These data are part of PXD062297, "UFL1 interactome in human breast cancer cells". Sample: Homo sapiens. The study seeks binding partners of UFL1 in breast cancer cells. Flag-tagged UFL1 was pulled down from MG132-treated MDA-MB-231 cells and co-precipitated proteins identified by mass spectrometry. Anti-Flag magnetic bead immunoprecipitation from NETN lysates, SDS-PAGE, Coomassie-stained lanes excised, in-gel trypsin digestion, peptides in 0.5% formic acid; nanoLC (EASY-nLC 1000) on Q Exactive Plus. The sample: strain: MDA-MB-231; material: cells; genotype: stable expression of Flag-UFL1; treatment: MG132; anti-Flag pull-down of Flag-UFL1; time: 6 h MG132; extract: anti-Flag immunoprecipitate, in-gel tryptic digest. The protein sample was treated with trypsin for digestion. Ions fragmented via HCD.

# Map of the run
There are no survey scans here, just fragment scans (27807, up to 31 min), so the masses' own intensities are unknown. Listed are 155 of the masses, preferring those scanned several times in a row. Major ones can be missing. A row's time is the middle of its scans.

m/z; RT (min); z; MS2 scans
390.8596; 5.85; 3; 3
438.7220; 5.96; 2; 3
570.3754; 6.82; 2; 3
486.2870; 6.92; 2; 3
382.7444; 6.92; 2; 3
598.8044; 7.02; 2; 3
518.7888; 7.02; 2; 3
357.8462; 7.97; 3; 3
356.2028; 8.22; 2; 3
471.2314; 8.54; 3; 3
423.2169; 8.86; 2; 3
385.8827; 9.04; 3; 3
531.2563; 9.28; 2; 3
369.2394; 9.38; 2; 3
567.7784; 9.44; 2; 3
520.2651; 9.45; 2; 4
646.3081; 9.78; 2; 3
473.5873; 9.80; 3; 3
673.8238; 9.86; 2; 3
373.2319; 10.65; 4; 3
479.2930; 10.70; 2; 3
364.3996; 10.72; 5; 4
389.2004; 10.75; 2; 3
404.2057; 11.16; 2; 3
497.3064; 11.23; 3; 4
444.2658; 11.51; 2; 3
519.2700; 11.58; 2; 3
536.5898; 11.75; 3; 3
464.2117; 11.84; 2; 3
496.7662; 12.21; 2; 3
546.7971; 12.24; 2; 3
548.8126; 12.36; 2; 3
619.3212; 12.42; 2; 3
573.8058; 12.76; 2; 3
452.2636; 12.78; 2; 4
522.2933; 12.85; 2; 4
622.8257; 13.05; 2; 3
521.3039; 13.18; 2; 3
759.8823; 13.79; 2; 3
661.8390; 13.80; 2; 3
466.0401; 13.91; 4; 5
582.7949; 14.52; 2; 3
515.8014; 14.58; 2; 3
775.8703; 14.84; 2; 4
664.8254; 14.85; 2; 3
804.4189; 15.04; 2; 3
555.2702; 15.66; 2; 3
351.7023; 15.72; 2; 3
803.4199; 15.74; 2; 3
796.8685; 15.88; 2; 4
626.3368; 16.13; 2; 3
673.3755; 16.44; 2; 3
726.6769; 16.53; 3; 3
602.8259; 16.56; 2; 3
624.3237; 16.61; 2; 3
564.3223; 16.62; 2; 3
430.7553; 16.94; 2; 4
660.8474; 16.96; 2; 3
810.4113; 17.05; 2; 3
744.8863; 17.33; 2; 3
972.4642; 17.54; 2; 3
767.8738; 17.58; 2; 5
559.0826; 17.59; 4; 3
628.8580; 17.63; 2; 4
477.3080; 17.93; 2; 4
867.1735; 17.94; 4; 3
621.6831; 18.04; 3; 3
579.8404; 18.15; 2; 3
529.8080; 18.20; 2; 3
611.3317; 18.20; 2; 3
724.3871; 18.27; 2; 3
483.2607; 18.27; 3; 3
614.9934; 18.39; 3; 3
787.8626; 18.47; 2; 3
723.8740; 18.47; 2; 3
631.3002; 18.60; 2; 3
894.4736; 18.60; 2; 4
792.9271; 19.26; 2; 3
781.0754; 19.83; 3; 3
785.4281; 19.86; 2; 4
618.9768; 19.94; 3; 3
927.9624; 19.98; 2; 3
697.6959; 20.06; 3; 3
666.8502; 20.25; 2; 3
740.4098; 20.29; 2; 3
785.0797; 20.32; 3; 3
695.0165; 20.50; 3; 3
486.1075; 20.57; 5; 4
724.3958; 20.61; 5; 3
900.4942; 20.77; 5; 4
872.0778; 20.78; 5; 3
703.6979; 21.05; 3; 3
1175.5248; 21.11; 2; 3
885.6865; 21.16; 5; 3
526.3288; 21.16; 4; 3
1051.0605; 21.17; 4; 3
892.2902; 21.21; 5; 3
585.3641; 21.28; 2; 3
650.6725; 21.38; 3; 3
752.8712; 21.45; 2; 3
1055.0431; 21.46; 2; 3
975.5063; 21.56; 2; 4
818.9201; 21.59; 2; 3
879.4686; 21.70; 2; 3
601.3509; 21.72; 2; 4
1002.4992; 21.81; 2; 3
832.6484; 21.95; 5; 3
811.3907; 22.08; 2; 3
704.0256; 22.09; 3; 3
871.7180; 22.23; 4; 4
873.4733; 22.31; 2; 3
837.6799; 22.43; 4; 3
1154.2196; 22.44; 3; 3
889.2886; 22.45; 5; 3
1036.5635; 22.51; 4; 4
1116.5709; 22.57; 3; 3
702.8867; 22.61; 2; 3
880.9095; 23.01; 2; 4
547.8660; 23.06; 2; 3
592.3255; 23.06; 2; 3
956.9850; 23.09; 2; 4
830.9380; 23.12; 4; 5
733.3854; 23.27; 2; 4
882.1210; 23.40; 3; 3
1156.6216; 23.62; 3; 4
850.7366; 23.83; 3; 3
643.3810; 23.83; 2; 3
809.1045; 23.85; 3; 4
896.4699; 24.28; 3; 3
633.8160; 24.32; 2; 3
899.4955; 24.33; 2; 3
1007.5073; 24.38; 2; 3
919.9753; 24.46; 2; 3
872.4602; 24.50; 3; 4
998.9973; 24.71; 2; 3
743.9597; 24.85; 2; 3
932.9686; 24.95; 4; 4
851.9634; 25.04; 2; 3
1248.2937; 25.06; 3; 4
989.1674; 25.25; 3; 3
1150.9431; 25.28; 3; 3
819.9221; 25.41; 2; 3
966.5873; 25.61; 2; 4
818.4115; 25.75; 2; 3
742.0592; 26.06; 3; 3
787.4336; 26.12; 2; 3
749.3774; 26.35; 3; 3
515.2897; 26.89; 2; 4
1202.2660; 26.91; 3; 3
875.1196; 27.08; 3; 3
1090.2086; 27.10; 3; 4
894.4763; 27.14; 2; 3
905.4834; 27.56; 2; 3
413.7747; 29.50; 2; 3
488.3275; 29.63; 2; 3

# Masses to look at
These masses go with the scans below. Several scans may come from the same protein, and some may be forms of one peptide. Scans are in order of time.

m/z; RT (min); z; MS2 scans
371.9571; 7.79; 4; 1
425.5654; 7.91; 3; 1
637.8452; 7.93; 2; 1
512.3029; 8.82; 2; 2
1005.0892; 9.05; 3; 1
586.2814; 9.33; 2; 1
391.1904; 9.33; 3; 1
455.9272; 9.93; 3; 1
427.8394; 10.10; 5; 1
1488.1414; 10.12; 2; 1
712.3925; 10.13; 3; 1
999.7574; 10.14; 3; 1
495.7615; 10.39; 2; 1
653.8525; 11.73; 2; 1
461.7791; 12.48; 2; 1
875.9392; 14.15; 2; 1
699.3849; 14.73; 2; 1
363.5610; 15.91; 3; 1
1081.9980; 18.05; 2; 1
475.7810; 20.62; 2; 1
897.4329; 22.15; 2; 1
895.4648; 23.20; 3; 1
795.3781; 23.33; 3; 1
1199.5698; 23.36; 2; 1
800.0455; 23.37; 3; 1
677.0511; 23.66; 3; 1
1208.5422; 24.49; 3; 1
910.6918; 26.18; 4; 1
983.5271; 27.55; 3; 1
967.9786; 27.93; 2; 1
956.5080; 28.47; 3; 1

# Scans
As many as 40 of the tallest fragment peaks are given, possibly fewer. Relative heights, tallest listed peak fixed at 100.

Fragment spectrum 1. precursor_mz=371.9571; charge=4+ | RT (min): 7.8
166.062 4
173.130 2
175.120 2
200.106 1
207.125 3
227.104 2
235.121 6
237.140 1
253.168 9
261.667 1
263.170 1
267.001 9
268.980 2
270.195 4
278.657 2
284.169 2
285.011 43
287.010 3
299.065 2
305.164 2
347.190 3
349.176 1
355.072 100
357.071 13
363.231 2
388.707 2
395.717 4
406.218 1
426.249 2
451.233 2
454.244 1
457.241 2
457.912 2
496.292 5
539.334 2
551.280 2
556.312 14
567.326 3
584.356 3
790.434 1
Top candidate: LRPEAQPHPSAGPK
Reliability: 0.99
Could also be: n/a
Source protein: Tight junction protein 1 (TJP1, Q07157)
Peak annotations: 556.312 [y(6)], 278.657 [y(6)++], 347.190 [y(7)++], 790.434 [y(8)], 395.717 [y(8)++], 457.912 [y(13)+++], 270.195 [b(2)], 496.292 [b(4)], 567.326 [b(5)], 284.169 [b(5)++], 451.233 [y(9)-NH3++], 551.280 [y(11)-NH3++], 253.168 [b(2)-NH3], 175.120 [b(3)-H2O++], 539.334 [a(5)], 454.244 [internal RPEA]

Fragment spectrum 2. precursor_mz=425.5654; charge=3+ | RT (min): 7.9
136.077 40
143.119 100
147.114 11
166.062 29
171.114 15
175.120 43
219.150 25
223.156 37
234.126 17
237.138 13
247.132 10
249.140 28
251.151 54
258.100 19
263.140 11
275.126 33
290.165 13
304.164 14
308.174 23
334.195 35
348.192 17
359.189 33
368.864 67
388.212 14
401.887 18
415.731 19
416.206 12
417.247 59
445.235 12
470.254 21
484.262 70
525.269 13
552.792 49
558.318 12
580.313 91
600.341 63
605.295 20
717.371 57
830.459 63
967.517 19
Top candidate: AVHHLHYIER
Reliability: 0.99
Could also be: n/a
Source protein: Small ribosomal subunit protein uS5m (MRPS5, P82675)
Peak annotations: 175.120 [y(1)], 304.164 [y(2)], 417.247 [y(3)], 580.313 [y(4)], 717.371 [y(5)], 359.189 [y(5)++], 830.459 [y(6)], 415.731 [y(6)++], 967.517 [y(7)], 484.262 [y(7)++], 552.792 [y(8)++], 368.864 [y(8)+++], 401.887 [y(9)+++], 171.114 [b(2)], 308.174 [b(3)], 445.235 [b(4)], 558.318 [b(5)], 348.192 [b(6)++], 290.165 [b(3)-H2O], 143.119 [a(2)], 223.156 [internal HL-CO], 237.138 [internal VH], 247.132 [internal HH-CO], 251.151 [internal HL], 275.126 [internal HH], 388.212 [internal HHL], 525.269 [internal HHLH], 136.077 [immonium Y]

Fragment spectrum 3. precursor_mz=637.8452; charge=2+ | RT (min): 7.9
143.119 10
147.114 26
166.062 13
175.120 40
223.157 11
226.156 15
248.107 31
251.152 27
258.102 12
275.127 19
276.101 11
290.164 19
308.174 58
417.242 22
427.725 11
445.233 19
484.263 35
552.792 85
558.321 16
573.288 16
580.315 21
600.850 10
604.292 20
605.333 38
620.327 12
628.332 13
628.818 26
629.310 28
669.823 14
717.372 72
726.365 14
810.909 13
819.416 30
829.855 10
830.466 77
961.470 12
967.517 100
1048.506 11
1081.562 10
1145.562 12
The same neutral mass as scan 2, at another charge and at about the same time. Shared peaks include scan 2's y(1), y(3), y(4), y(5), y(6), y(7), y(7)++ and y(8)++.
Top candidate: AVHHLHYIER
Reliability: 0.99
Could also be: n/a
Source protein: Small ribosomal subunit protein uS5m (MRPS5, P82675)
Peak annotations: 175.120 [y(1)], 417.242 [y(3)], 580.315 [y(4)], 717.372 [y(5)], 830.466 [y(6)], 967.517 [y(7)], 484.263 [y(7)++], 552.792 [y(8)++], 308.174 [b(3)], 445.233 [b(4)], 558.321 [b(5)], 290.164 [b(3)-H2O], 143.119 [a(2)], 223.157 [internal HL-CO], 251.152 [internal HL], 275.127 [internal HH]

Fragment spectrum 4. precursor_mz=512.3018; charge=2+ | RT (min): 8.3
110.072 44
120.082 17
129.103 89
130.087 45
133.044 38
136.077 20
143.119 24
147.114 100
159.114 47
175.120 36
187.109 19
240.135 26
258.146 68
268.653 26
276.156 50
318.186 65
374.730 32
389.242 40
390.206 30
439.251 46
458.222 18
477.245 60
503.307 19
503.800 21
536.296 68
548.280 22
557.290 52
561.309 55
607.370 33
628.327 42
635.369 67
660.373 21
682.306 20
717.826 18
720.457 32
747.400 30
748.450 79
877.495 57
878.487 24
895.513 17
Top candidate: RLEHVLEK
Reliability: 0.90
Could also be: n/a
Source protein: Ras and Rab interactor 1 (RIN1, Q13671)
Peak annotations: 147.114 [y(1)], 276.156 [y(2)], 389.242 [y(3)], 536.296 [b(4)], 268.653 [b(4)++], 635.369 [b(5)], 318.186 [b(5)++], 748.450 [b(6)], 374.730 [b(6)++], 877.495 [b(7)], 439.251 [b(7)++], 129.103 [y(1)-H2O], 130.087 [y(1)-NH3], 258.146 [y(2)-H2O], 607.370 [a(5)], 720.457 [a(6)], 110.072 [immonium H]
Apparently also in the isolation window: M(+15.99)RPGVAC(+57.02)SVSQAQK, 3+, precursor 512.26. Ions: 458.222 [b(4)], 557.290 [b(5)], 628.327 [b(6)], 660.373 [y(6)], 747.400 [y(7)]

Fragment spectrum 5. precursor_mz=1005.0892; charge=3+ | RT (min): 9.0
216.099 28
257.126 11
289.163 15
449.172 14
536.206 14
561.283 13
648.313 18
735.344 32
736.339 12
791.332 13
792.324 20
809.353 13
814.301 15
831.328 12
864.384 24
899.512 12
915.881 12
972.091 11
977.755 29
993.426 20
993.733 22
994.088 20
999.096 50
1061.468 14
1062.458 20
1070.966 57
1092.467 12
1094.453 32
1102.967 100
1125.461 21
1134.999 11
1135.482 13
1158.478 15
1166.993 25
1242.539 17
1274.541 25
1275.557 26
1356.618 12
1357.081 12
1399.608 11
Top candidate: unidentified

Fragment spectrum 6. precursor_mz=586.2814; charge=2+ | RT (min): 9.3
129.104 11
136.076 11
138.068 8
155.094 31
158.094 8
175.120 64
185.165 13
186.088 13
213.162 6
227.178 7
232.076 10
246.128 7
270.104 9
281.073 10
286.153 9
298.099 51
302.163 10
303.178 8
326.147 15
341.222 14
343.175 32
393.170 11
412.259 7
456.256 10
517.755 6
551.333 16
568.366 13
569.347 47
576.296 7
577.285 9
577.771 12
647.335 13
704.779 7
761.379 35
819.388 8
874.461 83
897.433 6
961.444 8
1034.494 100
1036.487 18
Top candidate: HC(+57.02)LNAC(+57.02)IQR
Reliability: 0.99
Could also be: n/a
Source protein: Condensin-2 complex subunit G2 (NCAPG2, Q86XI2)
Peak annotations: 175.120 [y(1)], 303.178 [y(2)], 576.296 [y(4)], 647.335 [y(5)], 761.379 [y(6)], 874.461 [y(7)], 1034.494 [y(8)], 517.755 [y(8)++], 298.099 [b(2)], 158.094 [y(1)-NH3], 286.153 [y(2)-NH3], 393.170 [b(3)-H2O], 270.104 [a(2)], 577.771 [p-NH3++], 186.088 [internal NA], 232.076 [internal AC(+57.02)]

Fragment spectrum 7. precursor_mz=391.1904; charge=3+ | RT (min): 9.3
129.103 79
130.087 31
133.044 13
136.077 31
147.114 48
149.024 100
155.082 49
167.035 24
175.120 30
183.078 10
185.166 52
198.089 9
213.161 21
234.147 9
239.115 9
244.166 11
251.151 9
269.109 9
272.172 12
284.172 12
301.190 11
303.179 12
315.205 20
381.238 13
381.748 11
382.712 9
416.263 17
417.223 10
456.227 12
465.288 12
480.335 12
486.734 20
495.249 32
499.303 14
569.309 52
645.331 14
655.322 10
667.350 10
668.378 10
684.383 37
Top candidate: HC(+57.02)LNAC(+57.02)IQR
Reliability: 0.85
Could also be: n/a
Source protein: Condensin-2 complex subunit G2 (NCAPG2, Q86XI2)
Peak annotations: 175.120 [y(1)], 303.179 [y(2)], 416.263 [y(3)], 133.044 [immonium C(cam)]

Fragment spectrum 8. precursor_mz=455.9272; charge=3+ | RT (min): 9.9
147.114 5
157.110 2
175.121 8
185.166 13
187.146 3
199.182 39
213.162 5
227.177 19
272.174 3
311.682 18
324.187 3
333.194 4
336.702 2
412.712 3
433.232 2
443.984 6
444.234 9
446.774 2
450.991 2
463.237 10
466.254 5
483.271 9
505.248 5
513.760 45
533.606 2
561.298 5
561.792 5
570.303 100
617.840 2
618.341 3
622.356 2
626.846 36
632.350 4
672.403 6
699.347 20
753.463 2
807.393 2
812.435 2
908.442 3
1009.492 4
Top candidate: ILITTSDRPHGR
Reliability: 0.99
Could also be: n/a
Source protein: Ribosome production factor 1 (RPF1, Q9H9Y2)
Peak annotations: 175.121 [y(1)], 466.254 [y(4)], 622.356 [y(5)], 311.682 [y(5)++], 412.712 [y(7)++], 463.237 [y(8)++], 513.760 [y(9)++], 570.303 [y(10)++], 626.846 [y(11)++], 227.177 [b(2)], 157.110 [y(1)-H2O], 807.393 [y(7)-NH3], 908.442 [y(8)-NH3], 1009.492 [y(9)-NH3], 505.248 [y(9)-NH3++], 561.298 [y(10)-H2O++], 561.792 [y(10)-NH3++], 617.840 [y(11)-H2O++], 199.182 [a(2)], 618.341 [y(11)-H2O++ isotope]

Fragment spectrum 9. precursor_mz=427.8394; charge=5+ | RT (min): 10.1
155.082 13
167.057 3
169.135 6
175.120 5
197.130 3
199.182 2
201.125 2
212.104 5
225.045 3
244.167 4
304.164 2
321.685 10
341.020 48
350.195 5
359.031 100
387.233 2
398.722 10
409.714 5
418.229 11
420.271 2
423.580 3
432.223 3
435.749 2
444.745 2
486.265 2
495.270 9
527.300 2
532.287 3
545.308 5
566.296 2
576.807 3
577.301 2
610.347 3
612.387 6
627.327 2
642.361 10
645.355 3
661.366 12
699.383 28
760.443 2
Top candidate: KTGKPMINLYTDKDTGKPK
Reliability: 0.90
Could also be: n/a
Source protein: TATA-binding protein-associated factor 2N (TAF15, Q92804)
Peak annotations: 244.167 [y(2)], 645.355 [y(6)], 387.233 [y(7)++], 444.745 [y(8)++], 495.270 [y(9)++], 576.807 [y(10)++], 435.749 [b(8)++], 486.265 [y(9)-H2O++]

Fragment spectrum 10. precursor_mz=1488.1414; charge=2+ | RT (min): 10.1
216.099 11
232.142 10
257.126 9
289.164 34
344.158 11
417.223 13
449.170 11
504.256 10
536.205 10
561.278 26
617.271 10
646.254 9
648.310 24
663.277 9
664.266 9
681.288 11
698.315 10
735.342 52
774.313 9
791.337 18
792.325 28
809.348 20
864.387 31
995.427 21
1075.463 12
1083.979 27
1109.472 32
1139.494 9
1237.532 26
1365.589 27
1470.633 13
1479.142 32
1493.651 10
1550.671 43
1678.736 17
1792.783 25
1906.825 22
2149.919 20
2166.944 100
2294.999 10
Top candidate: QSSYSQQPYNNQGQQQNMESSGSQGGR
Reliability: 0.99
Could also be: n/a
Source protein: TATA-binding protein-associated factor 2N (TAF15, Q92804)
Peak annotations: 232.142 [y(2)], 289.164 [y(3)], 417.223 [y(4)], 504.256 [y(5)], 561.278 [y(6)], 648.310 [y(7)], 735.342 [y(8)], 864.387 [y(9)], 995.427 [y(10)], 1109.472 [y(11)], 1237.532 [y(12)], 1365.589 [y(13)], 1493.651 [y(14)], 1550.671 [y(15)], 1678.736 [y(16)], 1792.783 [y(17)], 1906.825 [y(18)], 2166.944 [y(20)], 1083.979 [y(20)++], 2294.999 [y(21)], 216.099 [b(2)], 681.288 [b(6)], 809.348 [b(7)], 2149.919 [y(20)-NH3], 1075.463 [y(20)-NH3++], 1139.494 [y(21)-NH3++], 449.170 [b(4)-NH3], 536.205 [b(5)-NH3], 663.277 [b(6)-H2O], 664.266 [b(6)-NH3], 791.337 [b(7)-H2O], 792.325 [b(7)-NH3], 1479.142 [p-H2O++], 257.126 [internal QQ], 344.158 [internal SQQ], 617.271 [internal PYNNQ]

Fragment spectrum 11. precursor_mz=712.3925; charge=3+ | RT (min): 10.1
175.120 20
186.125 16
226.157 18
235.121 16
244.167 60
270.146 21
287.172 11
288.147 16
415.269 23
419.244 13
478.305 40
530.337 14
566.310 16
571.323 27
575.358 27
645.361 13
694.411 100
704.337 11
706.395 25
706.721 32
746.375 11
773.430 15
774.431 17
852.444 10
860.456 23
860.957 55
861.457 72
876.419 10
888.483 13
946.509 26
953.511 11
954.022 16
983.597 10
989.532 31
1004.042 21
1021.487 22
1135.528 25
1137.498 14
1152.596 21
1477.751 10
Top candidate: KTGKPMINLYTDKDTGKPK
Reliability: 0.99
Could also be: n/a
Source protein: TATA-binding protein-associated factor 2N (TAF15, Q92804)
Peak annotations: 244.167 [y(2)], 530.337 [y(5)], 645.361 [y(6)], 888.483 [y(8)], 989.532 [y(9)], 1152.596 [y(10)], 860.957 [y(15)++], 953.511 [y(17)++], 1004.042 [y(18)++], 287.172 [b(3)], 415.269 [b(4)], 946.509 [b(17)++], 226.157 [y(2)-H2O], 852.444 [y(15)-NH3++], 270.146 [b(3)-NH3], 706.395 [p-H2O+++], 706.721 [p-NH3+++], 186.125 [internal GK], 861.457 [y(15)++ isotope]

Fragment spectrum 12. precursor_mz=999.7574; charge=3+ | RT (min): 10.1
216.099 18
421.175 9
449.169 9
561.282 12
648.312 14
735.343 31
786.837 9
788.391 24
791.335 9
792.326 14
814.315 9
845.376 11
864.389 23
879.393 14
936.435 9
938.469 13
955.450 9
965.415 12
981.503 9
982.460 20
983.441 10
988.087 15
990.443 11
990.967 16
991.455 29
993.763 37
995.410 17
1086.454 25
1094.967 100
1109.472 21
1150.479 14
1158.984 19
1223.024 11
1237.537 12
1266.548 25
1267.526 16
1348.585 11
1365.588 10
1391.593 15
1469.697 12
Top candidate: no confident match

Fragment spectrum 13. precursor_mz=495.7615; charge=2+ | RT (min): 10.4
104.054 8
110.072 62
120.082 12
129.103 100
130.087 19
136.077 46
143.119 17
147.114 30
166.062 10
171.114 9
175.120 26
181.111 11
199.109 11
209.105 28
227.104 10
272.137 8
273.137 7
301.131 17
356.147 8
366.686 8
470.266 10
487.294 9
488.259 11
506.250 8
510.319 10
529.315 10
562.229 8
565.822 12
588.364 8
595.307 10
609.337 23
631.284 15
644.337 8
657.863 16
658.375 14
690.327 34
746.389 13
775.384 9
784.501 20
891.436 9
Top candidate: KEDDEKVK
Reliability: 0.60
Could also be: n/a
Source protein: Leiomodin-1 (LMOD1, P29536), if the peptide is right
Peak annotations: 147.114 [y(1)], 129.103 [y(1)-H2O], 130.087 [y(1)-NH3], 356.147 [b(3)-NH3]

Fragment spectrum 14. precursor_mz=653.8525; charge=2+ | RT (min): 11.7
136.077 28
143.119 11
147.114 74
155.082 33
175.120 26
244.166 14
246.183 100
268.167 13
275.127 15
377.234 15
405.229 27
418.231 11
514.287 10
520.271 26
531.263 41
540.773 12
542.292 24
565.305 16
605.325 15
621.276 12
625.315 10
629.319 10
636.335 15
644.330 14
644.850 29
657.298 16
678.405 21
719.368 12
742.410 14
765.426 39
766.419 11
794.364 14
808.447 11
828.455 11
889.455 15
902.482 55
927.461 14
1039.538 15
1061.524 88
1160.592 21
Top candidate: PGIHHSLFGDVK
Reliability: 0.99
Could also be: n/a
Source protein: Melanoma-associated antigen D2 (MAGED2, Q9UNF1)
Peak annotations: 147.114 [y(1)], 246.183 [y(2)], 418.231 [y(4)], 565.305 [y(5)], 765.426 [y(7)], 902.482 [y(8)], 1039.538 [y(9)], 520.271 [y(9)++], 605.325 [y(11)++], 155.082 [b(2)], 268.167 [b(3)], 405.229 [b(4)], 542.292 [b(5)], 629.319 [b(6)], 742.410 [b(7)], 889.455 [b(8)], 1061.524 [b(10)], 531.263 [b(10)++], 1160.592 [b(11)], 377.234 [a(4)], 644.850 [p-H2O++], 275.127 [internal HH]

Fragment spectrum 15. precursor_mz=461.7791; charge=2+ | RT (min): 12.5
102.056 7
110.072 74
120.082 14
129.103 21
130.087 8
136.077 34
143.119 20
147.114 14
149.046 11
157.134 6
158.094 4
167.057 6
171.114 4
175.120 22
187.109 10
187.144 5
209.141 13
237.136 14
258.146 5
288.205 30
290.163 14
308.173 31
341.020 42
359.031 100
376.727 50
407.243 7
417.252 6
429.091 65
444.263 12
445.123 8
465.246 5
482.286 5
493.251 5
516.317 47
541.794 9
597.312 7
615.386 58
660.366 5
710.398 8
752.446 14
Top candidate: GLHVVEIR
Reliability: 0.99
Could also be: n/a
Source protein: Small ribosomal subunit protein uS5m (MRPS5, P82675)
Peak annotations: 175.120 [y(1)], 288.205 [y(2)], 417.252 [y(3)], 516.317 [y(4)], 615.386 [y(5)], 752.446 [y(6)], 376.727 [y(6)++], 171.114 [b(2)], 308.173 [b(3)], 407.243 [b(4)], 158.094 [y(1)-NH3], 290.163 [b(3)-H2O], 143.119 [a(2)], 209.141 [internal HV-CO], 237.136 [internal HV], 465.246 [internal HVVE], 102.056 [immonium E], 110.072 [immonium H]

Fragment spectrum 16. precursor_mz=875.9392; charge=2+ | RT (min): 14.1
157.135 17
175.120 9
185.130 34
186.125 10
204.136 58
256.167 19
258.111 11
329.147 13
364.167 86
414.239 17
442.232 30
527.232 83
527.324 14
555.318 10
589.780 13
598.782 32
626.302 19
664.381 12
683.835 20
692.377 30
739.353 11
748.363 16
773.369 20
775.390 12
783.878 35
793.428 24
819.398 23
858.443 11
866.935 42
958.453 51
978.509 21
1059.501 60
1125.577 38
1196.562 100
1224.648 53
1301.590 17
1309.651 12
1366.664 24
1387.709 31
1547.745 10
Top candidate: ALAELGYERTPSQC(+57.02)R
Reliability: 0.75
Could also be: ALAEGLYERTPSQC(+57.02)R, 0.15
The order of two neighbouring residues is in doubt.
Source protein: Myb/SANT-like DNA-binding domain-containing protein 2 (MSANTD2, Q6P1R3), if the peptide is right
Peak annotations (first sequence): 175.120 [y(1)], 1196.562 [y(9)], 598.782 [y(9)++], 1366.664 [y(11)], 683.835 [y(11)++], 748.363 [y(12)++], 783.878 [y(13)++], 185.130 [b(2)], 256.167 [b(3)], 555.318 [b(6)], 589.780 [y(9)-H2O++], 739.353 [y(12)-H2O++], 157.135 [a(2)], 527.324 [a(6)], 866.935 [p-H2O++]

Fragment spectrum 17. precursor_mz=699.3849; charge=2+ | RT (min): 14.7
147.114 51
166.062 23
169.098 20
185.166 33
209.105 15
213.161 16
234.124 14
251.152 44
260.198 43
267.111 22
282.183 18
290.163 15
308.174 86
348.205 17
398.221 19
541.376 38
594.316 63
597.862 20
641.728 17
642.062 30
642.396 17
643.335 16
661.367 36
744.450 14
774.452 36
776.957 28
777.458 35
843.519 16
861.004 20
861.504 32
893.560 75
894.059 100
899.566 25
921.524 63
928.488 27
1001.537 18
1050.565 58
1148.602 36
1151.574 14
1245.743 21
Top candidate: PLHEFITAVQSR
Reliability: 0.90
Could also be: n/a
Source protein: Condensin-2 complex subunit G2 (NCAPG2, Q86XI2)
Peak annotations: 661.367 [y(6)], 774.452 [y(7)], 921.524 [y(8)], 1050.565 [y(9)], 594.316 [y(10)++], 348.205 [b(3)]

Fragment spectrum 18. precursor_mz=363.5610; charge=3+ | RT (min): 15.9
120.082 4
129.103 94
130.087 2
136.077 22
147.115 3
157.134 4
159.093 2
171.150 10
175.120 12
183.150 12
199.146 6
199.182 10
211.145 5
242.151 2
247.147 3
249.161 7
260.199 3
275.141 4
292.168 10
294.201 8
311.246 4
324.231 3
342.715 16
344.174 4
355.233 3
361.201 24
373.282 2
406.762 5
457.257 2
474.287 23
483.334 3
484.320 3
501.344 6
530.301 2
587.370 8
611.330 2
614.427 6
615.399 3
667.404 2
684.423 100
Top candidate: LYKPILWR
Reliability: 0.99
Could also be: n/a
Source protein: Condensin-2 complex subunit G2 (NCAPG2, Q86XI2)
Peak annotations: 175.120 [y(1)], 361.201 [y(2)], 474.287 [y(3)], 587.370 [y(4)], 684.423 [y(5)], 342.715 [y(5)++], 406.762 [y(6)++], 344.174 [y(2)-NH3], 457.257 [y(3)-NH3], 249.161 [a(2)], 183.150 [internal PI-CO], 211.145 [internal PI], 292.168 [internal YK], 324.231 [internal PIL], 136.077 [immonium Y], 159.093 [immonium W]

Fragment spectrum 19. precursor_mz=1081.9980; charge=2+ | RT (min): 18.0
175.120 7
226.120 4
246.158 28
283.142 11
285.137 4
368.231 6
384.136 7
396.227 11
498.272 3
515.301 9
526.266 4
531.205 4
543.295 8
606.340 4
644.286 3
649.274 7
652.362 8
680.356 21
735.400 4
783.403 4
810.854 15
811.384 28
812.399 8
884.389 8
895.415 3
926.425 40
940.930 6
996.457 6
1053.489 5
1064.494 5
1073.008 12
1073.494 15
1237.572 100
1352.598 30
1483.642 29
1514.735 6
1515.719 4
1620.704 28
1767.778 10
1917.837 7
Top candidate: GPQLFHMDPSGTFVQC(+57.02)DAR
Reliability: 0.99
Could also be: n/a
Source protein: Proteasome subunit alpha type-5 (PSMA5, P28066)
Peak annotations: 175.120 [y(1)], 246.158 [y(2)], 649.274 [y(5)], 895.415 [y(7)], 996.457 [y(8)], 1053.489 [y(9)], 1237.572 [y(11)], 1352.598 [y(12)], 1483.642 [y(13)], 1620.704 [y(14)], 810.854 [y(14)++], 1767.778 [y(15)], 884.389 [y(15)++], 940.930 [y(16)++], 283.142 [b(3)], 396.227 [b(4)], 543.295 [b(5)], 680.356 [b(6)], 926.425 [b(8)], 1917.837 [b(17)], 526.266 [b(5)-NH3], 368.231 [a(4)], 515.301 [a(5)], 652.362 [a(6)], 1073.494 [p-NH3++], 226.120 [internal PQ], 285.137 [internal FH], 384.136 [internal HMD], 531.205 [internal FHMD]

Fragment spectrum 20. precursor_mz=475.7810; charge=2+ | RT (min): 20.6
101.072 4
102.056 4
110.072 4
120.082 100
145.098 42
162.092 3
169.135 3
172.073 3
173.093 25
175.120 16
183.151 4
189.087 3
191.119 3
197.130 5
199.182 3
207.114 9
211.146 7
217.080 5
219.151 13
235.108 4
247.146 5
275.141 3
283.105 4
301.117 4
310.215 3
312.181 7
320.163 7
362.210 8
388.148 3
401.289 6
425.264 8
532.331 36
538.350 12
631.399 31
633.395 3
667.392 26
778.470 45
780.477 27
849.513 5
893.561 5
Top candidate: TAFVMLLR
Reliability: 0.99
Could also be: n/a
Source protein: Condensin-2 complex subunit G2 (NCAPG2, Q86XI2)
Peak annotations: 175.120 [y(1)], 401.289 [y(3)], 532.331 [y(4)], 631.399 [y(5)], 778.470 [y(6)], 849.513 [y(7)], 173.093 [b(2)], 320.163 [b(3)], 145.098 [a(2)], 219.151 [internal FV-CO], 247.146 [internal FV], 120.082 [immonium F]
Apparently also in the isolation window: FSEGNILELLHR, 3+, precursor 476.60. Ions: 235.108 [b(2)], 312.181 [y(2)], 425.264 [y(3)], 538.350 [y(4)], 667.392 [y(5)], 780.477 [y(6)], 893.561 [y(7)]

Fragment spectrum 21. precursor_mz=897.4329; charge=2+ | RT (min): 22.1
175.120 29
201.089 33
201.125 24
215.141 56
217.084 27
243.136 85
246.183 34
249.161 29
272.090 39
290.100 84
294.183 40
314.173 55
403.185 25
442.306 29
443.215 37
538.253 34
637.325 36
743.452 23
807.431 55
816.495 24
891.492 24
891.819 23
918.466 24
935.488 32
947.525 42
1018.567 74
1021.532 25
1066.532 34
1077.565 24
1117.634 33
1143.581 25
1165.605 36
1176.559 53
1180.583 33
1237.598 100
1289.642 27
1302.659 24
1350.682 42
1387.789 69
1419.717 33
Top candidate: TDSDEEVAMLLDTVQK
Reliability: 0.90
Could also be: n/a
Source protein: Condensin-2 complex subunit G2 (NCAPG2, Q86XI2)
Peak annotations: 816.495 [y(7)], 947.525 [y(8)], 1018.567 [y(9)], 1117.634 [y(10)], 217.084 [b(2)]

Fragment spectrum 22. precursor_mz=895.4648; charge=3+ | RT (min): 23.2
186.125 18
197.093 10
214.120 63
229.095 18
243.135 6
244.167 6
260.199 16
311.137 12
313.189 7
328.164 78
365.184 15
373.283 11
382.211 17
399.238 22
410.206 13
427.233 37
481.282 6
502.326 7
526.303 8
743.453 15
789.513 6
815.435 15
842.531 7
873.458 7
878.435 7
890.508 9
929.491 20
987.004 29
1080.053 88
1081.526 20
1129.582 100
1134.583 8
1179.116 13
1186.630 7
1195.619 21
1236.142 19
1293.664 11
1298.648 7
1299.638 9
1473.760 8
Top candidate: VNNVVWDLDRPLEEDC(+71.04)TLELLK
Reliability: 0.70
Could also be: n/a
Source protein: Threonine--tRNA ligase 1, cytoplasmic (TARS1, P26639), if the peptide is right
Peak annotations: 260.199 [y(2)], 373.283 [y(3)], 502.326 [y(4)], 890.508 [y(7)], 1134.583 [y(9)], 1473.760 [y(12)], 815.435 [y(13)++], 929.491 [y(15)++], 987.004 [y(16)++], 1080.053 [y(17)++], 1129.582 [y(18)++], 1179.116 [y(19)++], 1236.142 [y(20)++], 214.120 [b(2)], 328.164 [b(3)], 427.233 [b(4)], 526.303 [b(5)], 197.093 [b(2)-NH3], 311.137 [b(3)-NH3], 410.206 [b(4)-NH3], 186.125 [a(2)], 399.238 [a(4)], 229.095 [internal NN], 243.135 [internal LE], 313.189 [internal NVV]

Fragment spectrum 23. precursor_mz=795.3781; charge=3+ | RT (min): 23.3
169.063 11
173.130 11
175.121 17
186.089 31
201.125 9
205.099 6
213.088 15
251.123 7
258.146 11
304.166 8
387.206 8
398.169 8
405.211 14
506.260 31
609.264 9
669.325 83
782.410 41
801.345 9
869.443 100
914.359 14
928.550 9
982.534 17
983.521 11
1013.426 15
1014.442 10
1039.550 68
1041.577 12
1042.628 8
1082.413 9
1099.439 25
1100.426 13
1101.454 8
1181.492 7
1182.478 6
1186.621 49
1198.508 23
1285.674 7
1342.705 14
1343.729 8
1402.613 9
Top candidate: ANPDPNC(+57.02)C(+57.02)LGVFGLSLYTTER
Reliability: 0.99
Could also be: n/a
Source protein: Transformer-2 protein homolog beta (TRA2B, P62995)
Peak annotations: 175.121 [y(1)], 304.166 [y(2)], 405.211 [y(3)], 506.260 [y(4)], 669.325 [y(5)], 782.410 [y(6)], 869.443 [y(7)], 982.534 [y(8)], 1039.550 [y(9)], 1186.621 [y(10)], 1285.674 [y(11)], 1342.705 [y(12)], 186.089 [b(2)], 398.169 [b(4)], 609.264 [b(6)], 1099.439 [b(10)], 1198.508 [b(11)], 1402.613 [b(13)], 387.206 [y(3)-H2O], 169.063 [b(2)-NH3], 1082.413 [b(10)-NH3], 1181.492 [b(11)-NH3], 173.130 [internal LS-CO], 201.125 [internal LS], 205.099 [internal FG], 213.088 [internal PD], 258.146 [internal GLS]

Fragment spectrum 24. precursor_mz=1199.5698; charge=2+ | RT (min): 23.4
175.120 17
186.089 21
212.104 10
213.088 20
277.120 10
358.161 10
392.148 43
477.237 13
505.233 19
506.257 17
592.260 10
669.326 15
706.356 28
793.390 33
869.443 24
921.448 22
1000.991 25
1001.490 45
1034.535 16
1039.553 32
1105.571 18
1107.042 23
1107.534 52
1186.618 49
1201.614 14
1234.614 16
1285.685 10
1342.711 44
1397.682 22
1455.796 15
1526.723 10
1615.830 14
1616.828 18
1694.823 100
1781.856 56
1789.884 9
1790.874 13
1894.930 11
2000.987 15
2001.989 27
Against scan 23, this peptide measures about 14.01 Da heavier. Recurring here: scan 23's y(1), y(4), y(5), y(7), y(9), y(10), y(11) and y(12).
Top candidate: ANPDPNC(+71.04)C(+57.02)LGVFGLSLYTTER
Reliability: 0.90
Could also be: n/a
Source protein: Transformer-2 protein homolog beta (TRA2B, P62995)
Peak annotations: 175.120 [y(1)], 506.257 [y(4)], 669.326 [y(5)], 869.443 [y(7)], 1039.553 [y(9)], 1186.618 [y(10)], 1285.685 [y(11)], 1342.711 [y(12)], 1455.796 [y(13)], 1615.830 [y(14)], 1789.884 [y(15)], 2000.987 [y(17)], 1000.991 [y(17)++], 186.089 [b(2)], 1001.490 [y(17)++ isotope], 1616.828 [y(14) isotope], 1790.874 [y(15) isotope], 2001.989 [y(17) isotope]

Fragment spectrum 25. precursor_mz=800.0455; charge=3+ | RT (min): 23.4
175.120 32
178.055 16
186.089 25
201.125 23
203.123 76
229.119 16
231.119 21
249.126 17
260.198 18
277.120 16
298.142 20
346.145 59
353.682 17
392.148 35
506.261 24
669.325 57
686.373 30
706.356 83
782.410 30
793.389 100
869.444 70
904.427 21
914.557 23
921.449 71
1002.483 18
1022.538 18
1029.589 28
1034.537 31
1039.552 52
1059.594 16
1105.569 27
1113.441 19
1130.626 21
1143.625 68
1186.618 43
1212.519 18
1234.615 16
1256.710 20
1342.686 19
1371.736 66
Top candidate: no reliable match

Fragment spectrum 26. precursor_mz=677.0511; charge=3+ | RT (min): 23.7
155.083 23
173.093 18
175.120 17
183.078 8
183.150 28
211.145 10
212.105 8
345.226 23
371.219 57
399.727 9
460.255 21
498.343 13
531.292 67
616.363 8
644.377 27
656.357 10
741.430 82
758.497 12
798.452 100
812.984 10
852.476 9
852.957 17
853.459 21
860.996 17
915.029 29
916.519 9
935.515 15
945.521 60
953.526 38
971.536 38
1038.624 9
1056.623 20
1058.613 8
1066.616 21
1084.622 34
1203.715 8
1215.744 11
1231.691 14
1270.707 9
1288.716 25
Top candidate: EAGFLRPVTIFGPIADVAR
Reliability: 0.99
Could also be: n/a
Source protein: Tight junction protein 1 (TJP1, Q07157)
Peak annotations: 175.120 [y(1)], 345.226 [y(3)], 460.255 [y(4)], 531.292 [y(5)], 644.377 [y(6)], 741.430 [y(7)], 371.219 [y(7)++], 798.452 [y(8)], 399.727 [y(8)++], 945.521 [y(9)], 1058.613 [y(10)], 812.984 [y(15)++], 915.029 [y(17)++], 971.536 [b(9)], 1084.622 [b(10)], 1231.691 [b(11)], 1288.716 [b(12)], 183.078 [b(2)-H2O], 656.357 [b(6)-H2O], 852.476 [b(8)-H2O], 853.459 [b(8)-NH3], 953.526 [b(9)-H2O], 1066.616 [b(10)-H2O], 1270.707 [b(12)-H2O], 173.093 [a(2)], 1056.623 [a(10)], 155.083 [internal GP], 183.150 [internal PI-CO], 211.145 [internal PI]

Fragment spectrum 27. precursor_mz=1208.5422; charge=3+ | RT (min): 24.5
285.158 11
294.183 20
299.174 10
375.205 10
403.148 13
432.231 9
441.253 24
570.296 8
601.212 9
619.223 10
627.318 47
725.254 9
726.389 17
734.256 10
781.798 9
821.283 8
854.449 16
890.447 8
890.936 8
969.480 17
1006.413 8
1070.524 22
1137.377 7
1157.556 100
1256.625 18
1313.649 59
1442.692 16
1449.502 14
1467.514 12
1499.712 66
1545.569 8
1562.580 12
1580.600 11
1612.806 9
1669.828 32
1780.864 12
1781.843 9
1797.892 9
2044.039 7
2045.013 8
Top candidate: TDADSESDNSDN(+0.98)NTIFVQGLGEGVSTDQVGEFFK
Reliability: 0.50
Could also be: TDADSESDNSDNN(+0.98)TIFVQGLGEGVSTDQVGEFFK, 0.25; TDADSESDN(+0.98)SDNNTIFVQGLGEGVSTDQVGEFFK, 0.20
Localization is not certain.
Source protein: TATA-binding protein-associated factor 2N (TAF15, Q92804)
Peak annotations (first sequence): 294.183 [y(2)], 441.253 [y(3)], 570.296 [y(4)], 627.318 [y(5)], 726.389 [y(6)], 854.449 [y(7)], 969.480 [y(8)], 1070.524 [y(9)], 1157.556 [y(10)], 1256.625 [y(11)], 1313.649 [y(12)], 1442.692 [y(13)], 1499.712 [y(14)], 1612.806 [y(15)], 1669.828 [y(16)], 1797.892 [y(17)], 2044.039 [y(19)], 403.148 [b(4)], 619.223 [b(6)], 821.283 [b(8)], 1137.377 [b(11)], 1467.514 [b(14)], 1580.600 [b(15)], 1780.864 [y(17)-NH3], 890.447 [y(17)-H2O++], 890.936 [y(17)-NH3++], 601.212 [b(6)-H2O], 1449.502 [b(14)-H2O], 1562.580 [b(15)-H2O], 285.158 [internal VQG], 299.174 [internal QGL], 375.205 [internal FVQ]

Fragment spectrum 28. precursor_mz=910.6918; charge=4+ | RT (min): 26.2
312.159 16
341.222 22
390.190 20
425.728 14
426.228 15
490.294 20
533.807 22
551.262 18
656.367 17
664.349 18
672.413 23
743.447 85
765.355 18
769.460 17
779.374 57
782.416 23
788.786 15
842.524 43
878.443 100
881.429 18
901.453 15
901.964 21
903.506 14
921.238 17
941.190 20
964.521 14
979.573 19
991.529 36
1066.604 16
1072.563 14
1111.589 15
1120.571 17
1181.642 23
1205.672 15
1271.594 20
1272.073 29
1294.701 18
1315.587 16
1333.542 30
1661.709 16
Top candidate: NLLTDVLLESPVDGWQVVEAQGEDNMETEHGSK
Reliability: 0.60
Could also be: n/a
Source protein: Condensin-2 complex subunit G2 (NCAPG2, Q86XI2), if the peptide is right
Peak annotations: 1333.542 [y(12)], 1661.709 [y(15)], 341.222 [b(3)], 656.367 [b(6)], 769.460 [b(7)]

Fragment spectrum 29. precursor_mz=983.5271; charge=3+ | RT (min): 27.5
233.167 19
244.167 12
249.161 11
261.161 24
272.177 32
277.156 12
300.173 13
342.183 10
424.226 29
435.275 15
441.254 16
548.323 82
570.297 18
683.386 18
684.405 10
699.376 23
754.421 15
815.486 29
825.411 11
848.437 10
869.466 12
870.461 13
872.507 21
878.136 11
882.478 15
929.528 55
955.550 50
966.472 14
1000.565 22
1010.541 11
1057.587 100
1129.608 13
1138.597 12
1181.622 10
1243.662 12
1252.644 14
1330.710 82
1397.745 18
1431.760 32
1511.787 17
Top candidate: WLPPFVELAQQQGGPGWGAGGPGLPLYR
Reliability: 0.90
Could also be: n/a
Source protein: BLOC-2 complex member HPS6 (HPS6, Q86YV9)
Peak annotations: 548.323 [y(4)], 815.486 [y(7)], 872.507 [y(8)], 929.528 [y(9)], 1000.565 [y(10)], 1057.587 [y(11)], 1243.662 [y(12)], 1397.745 [y(14)], 699.376 [y(14)++], 1511.787 [y(16)], 300.173 [b(2)], 869.466 [b(7)], 272.177 [a(2)], 249.161 [internal LY-CO], 277.156 [internal LY], 342.183 [internal PPF], 441.254 [internal PPFV], 570.297 [internal PPFVE], 683.386 [internal PPFVEL], 870.461 [b(7) isotope]

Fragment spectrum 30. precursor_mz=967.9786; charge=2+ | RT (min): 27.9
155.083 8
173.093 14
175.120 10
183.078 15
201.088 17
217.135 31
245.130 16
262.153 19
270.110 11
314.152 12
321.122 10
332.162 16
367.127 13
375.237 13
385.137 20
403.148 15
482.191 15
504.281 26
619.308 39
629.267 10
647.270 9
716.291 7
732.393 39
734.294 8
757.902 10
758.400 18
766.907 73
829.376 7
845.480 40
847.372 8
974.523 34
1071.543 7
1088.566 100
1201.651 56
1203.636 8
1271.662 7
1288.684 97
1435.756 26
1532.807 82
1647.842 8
Top candidate: EASDPFSLNELLDELSR
Reliability: 0.99
Could also be: n/a
Source protein: Condensin-2 complex subunit G2 (NCAPG2, Q86XI2)
Peak annotations: 175.120 [y(1)], 262.153 [y(2)], 375.237 [y(3)], 504.281 [y(4)], 619.308 [y(5)], 732.393 [y(6)], 845.480 [y(7)], 974.523 [y(8)], 1088.566 [y(9)], 1201.651 [y(10)], 1288.684 [y(11)], 1435.756 [y(12)], 1532.807 [y(13)], 766.907 [y(13)++], 1647.842 [y(14)], 201.088 [b(2)], 403.148 [b(4)], 647.270 [b(6)], 1071.543 [y(9)-NH3], 1271.662 [y(11)-NH3], 757.902 [y(13)-H2O++], 758.400 [y(13)-NH3++], 183.078 [b(2)-H2O], 270.110 [b(3)-H2O], 385.137 [b(4)-H2O], 482.191 [b(5)-H2O], 629.267 [b(6)-H2O], 716.291 [b(7)-H2O], 829.376 [b(8)-H2O], 173.093 [a(2)], 217.135 [internal PF-CO], 245.130 [internal PF], 314.152 [internal PFS-H2O], 332.162 [internal PFS]

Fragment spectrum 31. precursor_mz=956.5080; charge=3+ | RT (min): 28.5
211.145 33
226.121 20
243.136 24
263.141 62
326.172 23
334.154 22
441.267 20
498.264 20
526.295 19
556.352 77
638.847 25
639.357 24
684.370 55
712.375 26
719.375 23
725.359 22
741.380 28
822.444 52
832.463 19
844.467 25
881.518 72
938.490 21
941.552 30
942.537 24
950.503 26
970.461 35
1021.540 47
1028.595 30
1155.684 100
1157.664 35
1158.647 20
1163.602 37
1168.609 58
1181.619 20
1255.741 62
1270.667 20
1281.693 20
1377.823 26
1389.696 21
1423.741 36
Top candidate: IPDATPLLDASSLEYLFAQGQYDLVK
Reliability: 0.90
Could also be: n/a
Source protein: Tyrosine-protein kinase JAK1 (JAK1, P23458)
Peak annotations: 822.444 [y(7)], 950.503 [y(8)], 1021.540 [y(9)], 1168.609 [y(10)], 1281.693 [y(11)], 211.145 [b(2)], 326.172 [b(3)], 498.264 [b(5)], 1181.619 [b(12)], 1423.741 [b(14)], 1163.602 [b(12)-H2O]

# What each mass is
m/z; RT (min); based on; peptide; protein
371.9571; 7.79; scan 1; LRPEAQPHPSAGPK; TJP1
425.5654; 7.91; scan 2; AVHHLHYIER; MRPS5
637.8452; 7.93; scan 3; AVHHLHYIER; MRPS5
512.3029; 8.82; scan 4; RLEHVLEK; RIN1
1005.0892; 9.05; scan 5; unlabelled; -
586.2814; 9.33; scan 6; HC(+57.02)LNAC(+57.02)IQR; NCAPG2
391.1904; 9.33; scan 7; HC(+57.02)LNAC(+57.02)IQR; NCAPG2
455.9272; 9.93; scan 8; ILITTSDRPHGR; RPF1
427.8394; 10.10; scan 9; KTGKPMINLYTDKDTGKPK; TAF15
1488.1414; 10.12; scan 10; QSSYSQQPYNNQGQQQNMESSGSQGGR; TAF15
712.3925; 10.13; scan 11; KTGKPMINLYTDKDTGKPK; TAF15
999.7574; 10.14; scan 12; unlabelled; -
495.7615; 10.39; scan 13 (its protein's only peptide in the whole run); KEDDEKVK (uncertain); LMOD1, if the peptide is right (rests on one peptide)
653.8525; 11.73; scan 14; PGIHHSLFGDVK; MAGED2
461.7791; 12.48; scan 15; GLHVVEIR; MRPS5
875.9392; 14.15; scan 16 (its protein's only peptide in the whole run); ALAELGYERTPSQC(+57.02)R (uncertain); MSANTD2, if the peptide is right (rests on one peptide)
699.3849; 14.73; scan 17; PLHEFITAVQSR; NCAPG2
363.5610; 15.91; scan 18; LYKPILWR; NCAPG2
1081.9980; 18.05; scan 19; GPQLFHMDPSGTFVQC(+57.02)DAR; PSMA5
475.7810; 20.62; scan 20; TAFVMLLR; NCAPG2
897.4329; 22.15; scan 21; TDSDEEVAMLLDTVQK; NCAPG2
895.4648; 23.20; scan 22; VNNVVWDLDRPLEEDC(+71.04)TLELLK (uncertain); TARS1, if the peptide is right
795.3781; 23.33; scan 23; ANPDPNC(+57.02)C(+57.02)LGVFGLSLYTTER; TRA2B
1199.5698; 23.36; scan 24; ANPDPNC(+71.04)C(+57.02)LGVFGLSLYTTER; TRA2B
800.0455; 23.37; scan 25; unlabelled; -
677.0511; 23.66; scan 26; EAGFLRPVTIFGPIADVAR; TJP1
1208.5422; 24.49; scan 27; TDADSESDNSDN(+0.98)NTIFVQGLGEGVSTDQVGEFFK (site uncertain); TAF15
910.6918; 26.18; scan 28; NLLTDVLLESPVDGWQVVEAQGEDNMETEHGSK (uncertain); NCAPG2, if the peptide is right
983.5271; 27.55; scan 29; WLPPFVELAQQQGGPGWGAGGPGLPLYR; HPS6
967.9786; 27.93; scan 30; EASDPFSLNELLDELSR; NCAPG2
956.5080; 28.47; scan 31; IPDATPLLDASSLEYLFAQGQYDLVK; JAK1

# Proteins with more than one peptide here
- Scans 1 and 26: 2 peptides of Tight junction protein 1 (TJP1, Q07157). These scans cover residues 640-658 and 1171-1184 of its 1748 residues.
- Scans 2, 3 and 15: 2 peptides of Small ribosomal subunit protein uS5m (MRPS5, P82675). These scans cover residues 275-284 and 367-374 of its 430 residues.
- Scans 6, 7, 17, 18, 20, 21 and 30: 6 peptides of Condensin-2 complex subunit G2 (NCAPG2, Q86XI2). These scans cover residues 28-44, 165-172, 330-337, 576-584, 941-956 and 986-997 of its 1143 residues. Scan 28 may belong here too.
- Scans 9, 10, 11 and 27: 3 peptides of TATA-binding protein-associated factor 2N (TAF15, Q92804). These scans cover residues 75-101, 222-255 and 265-283 of its 592 residues.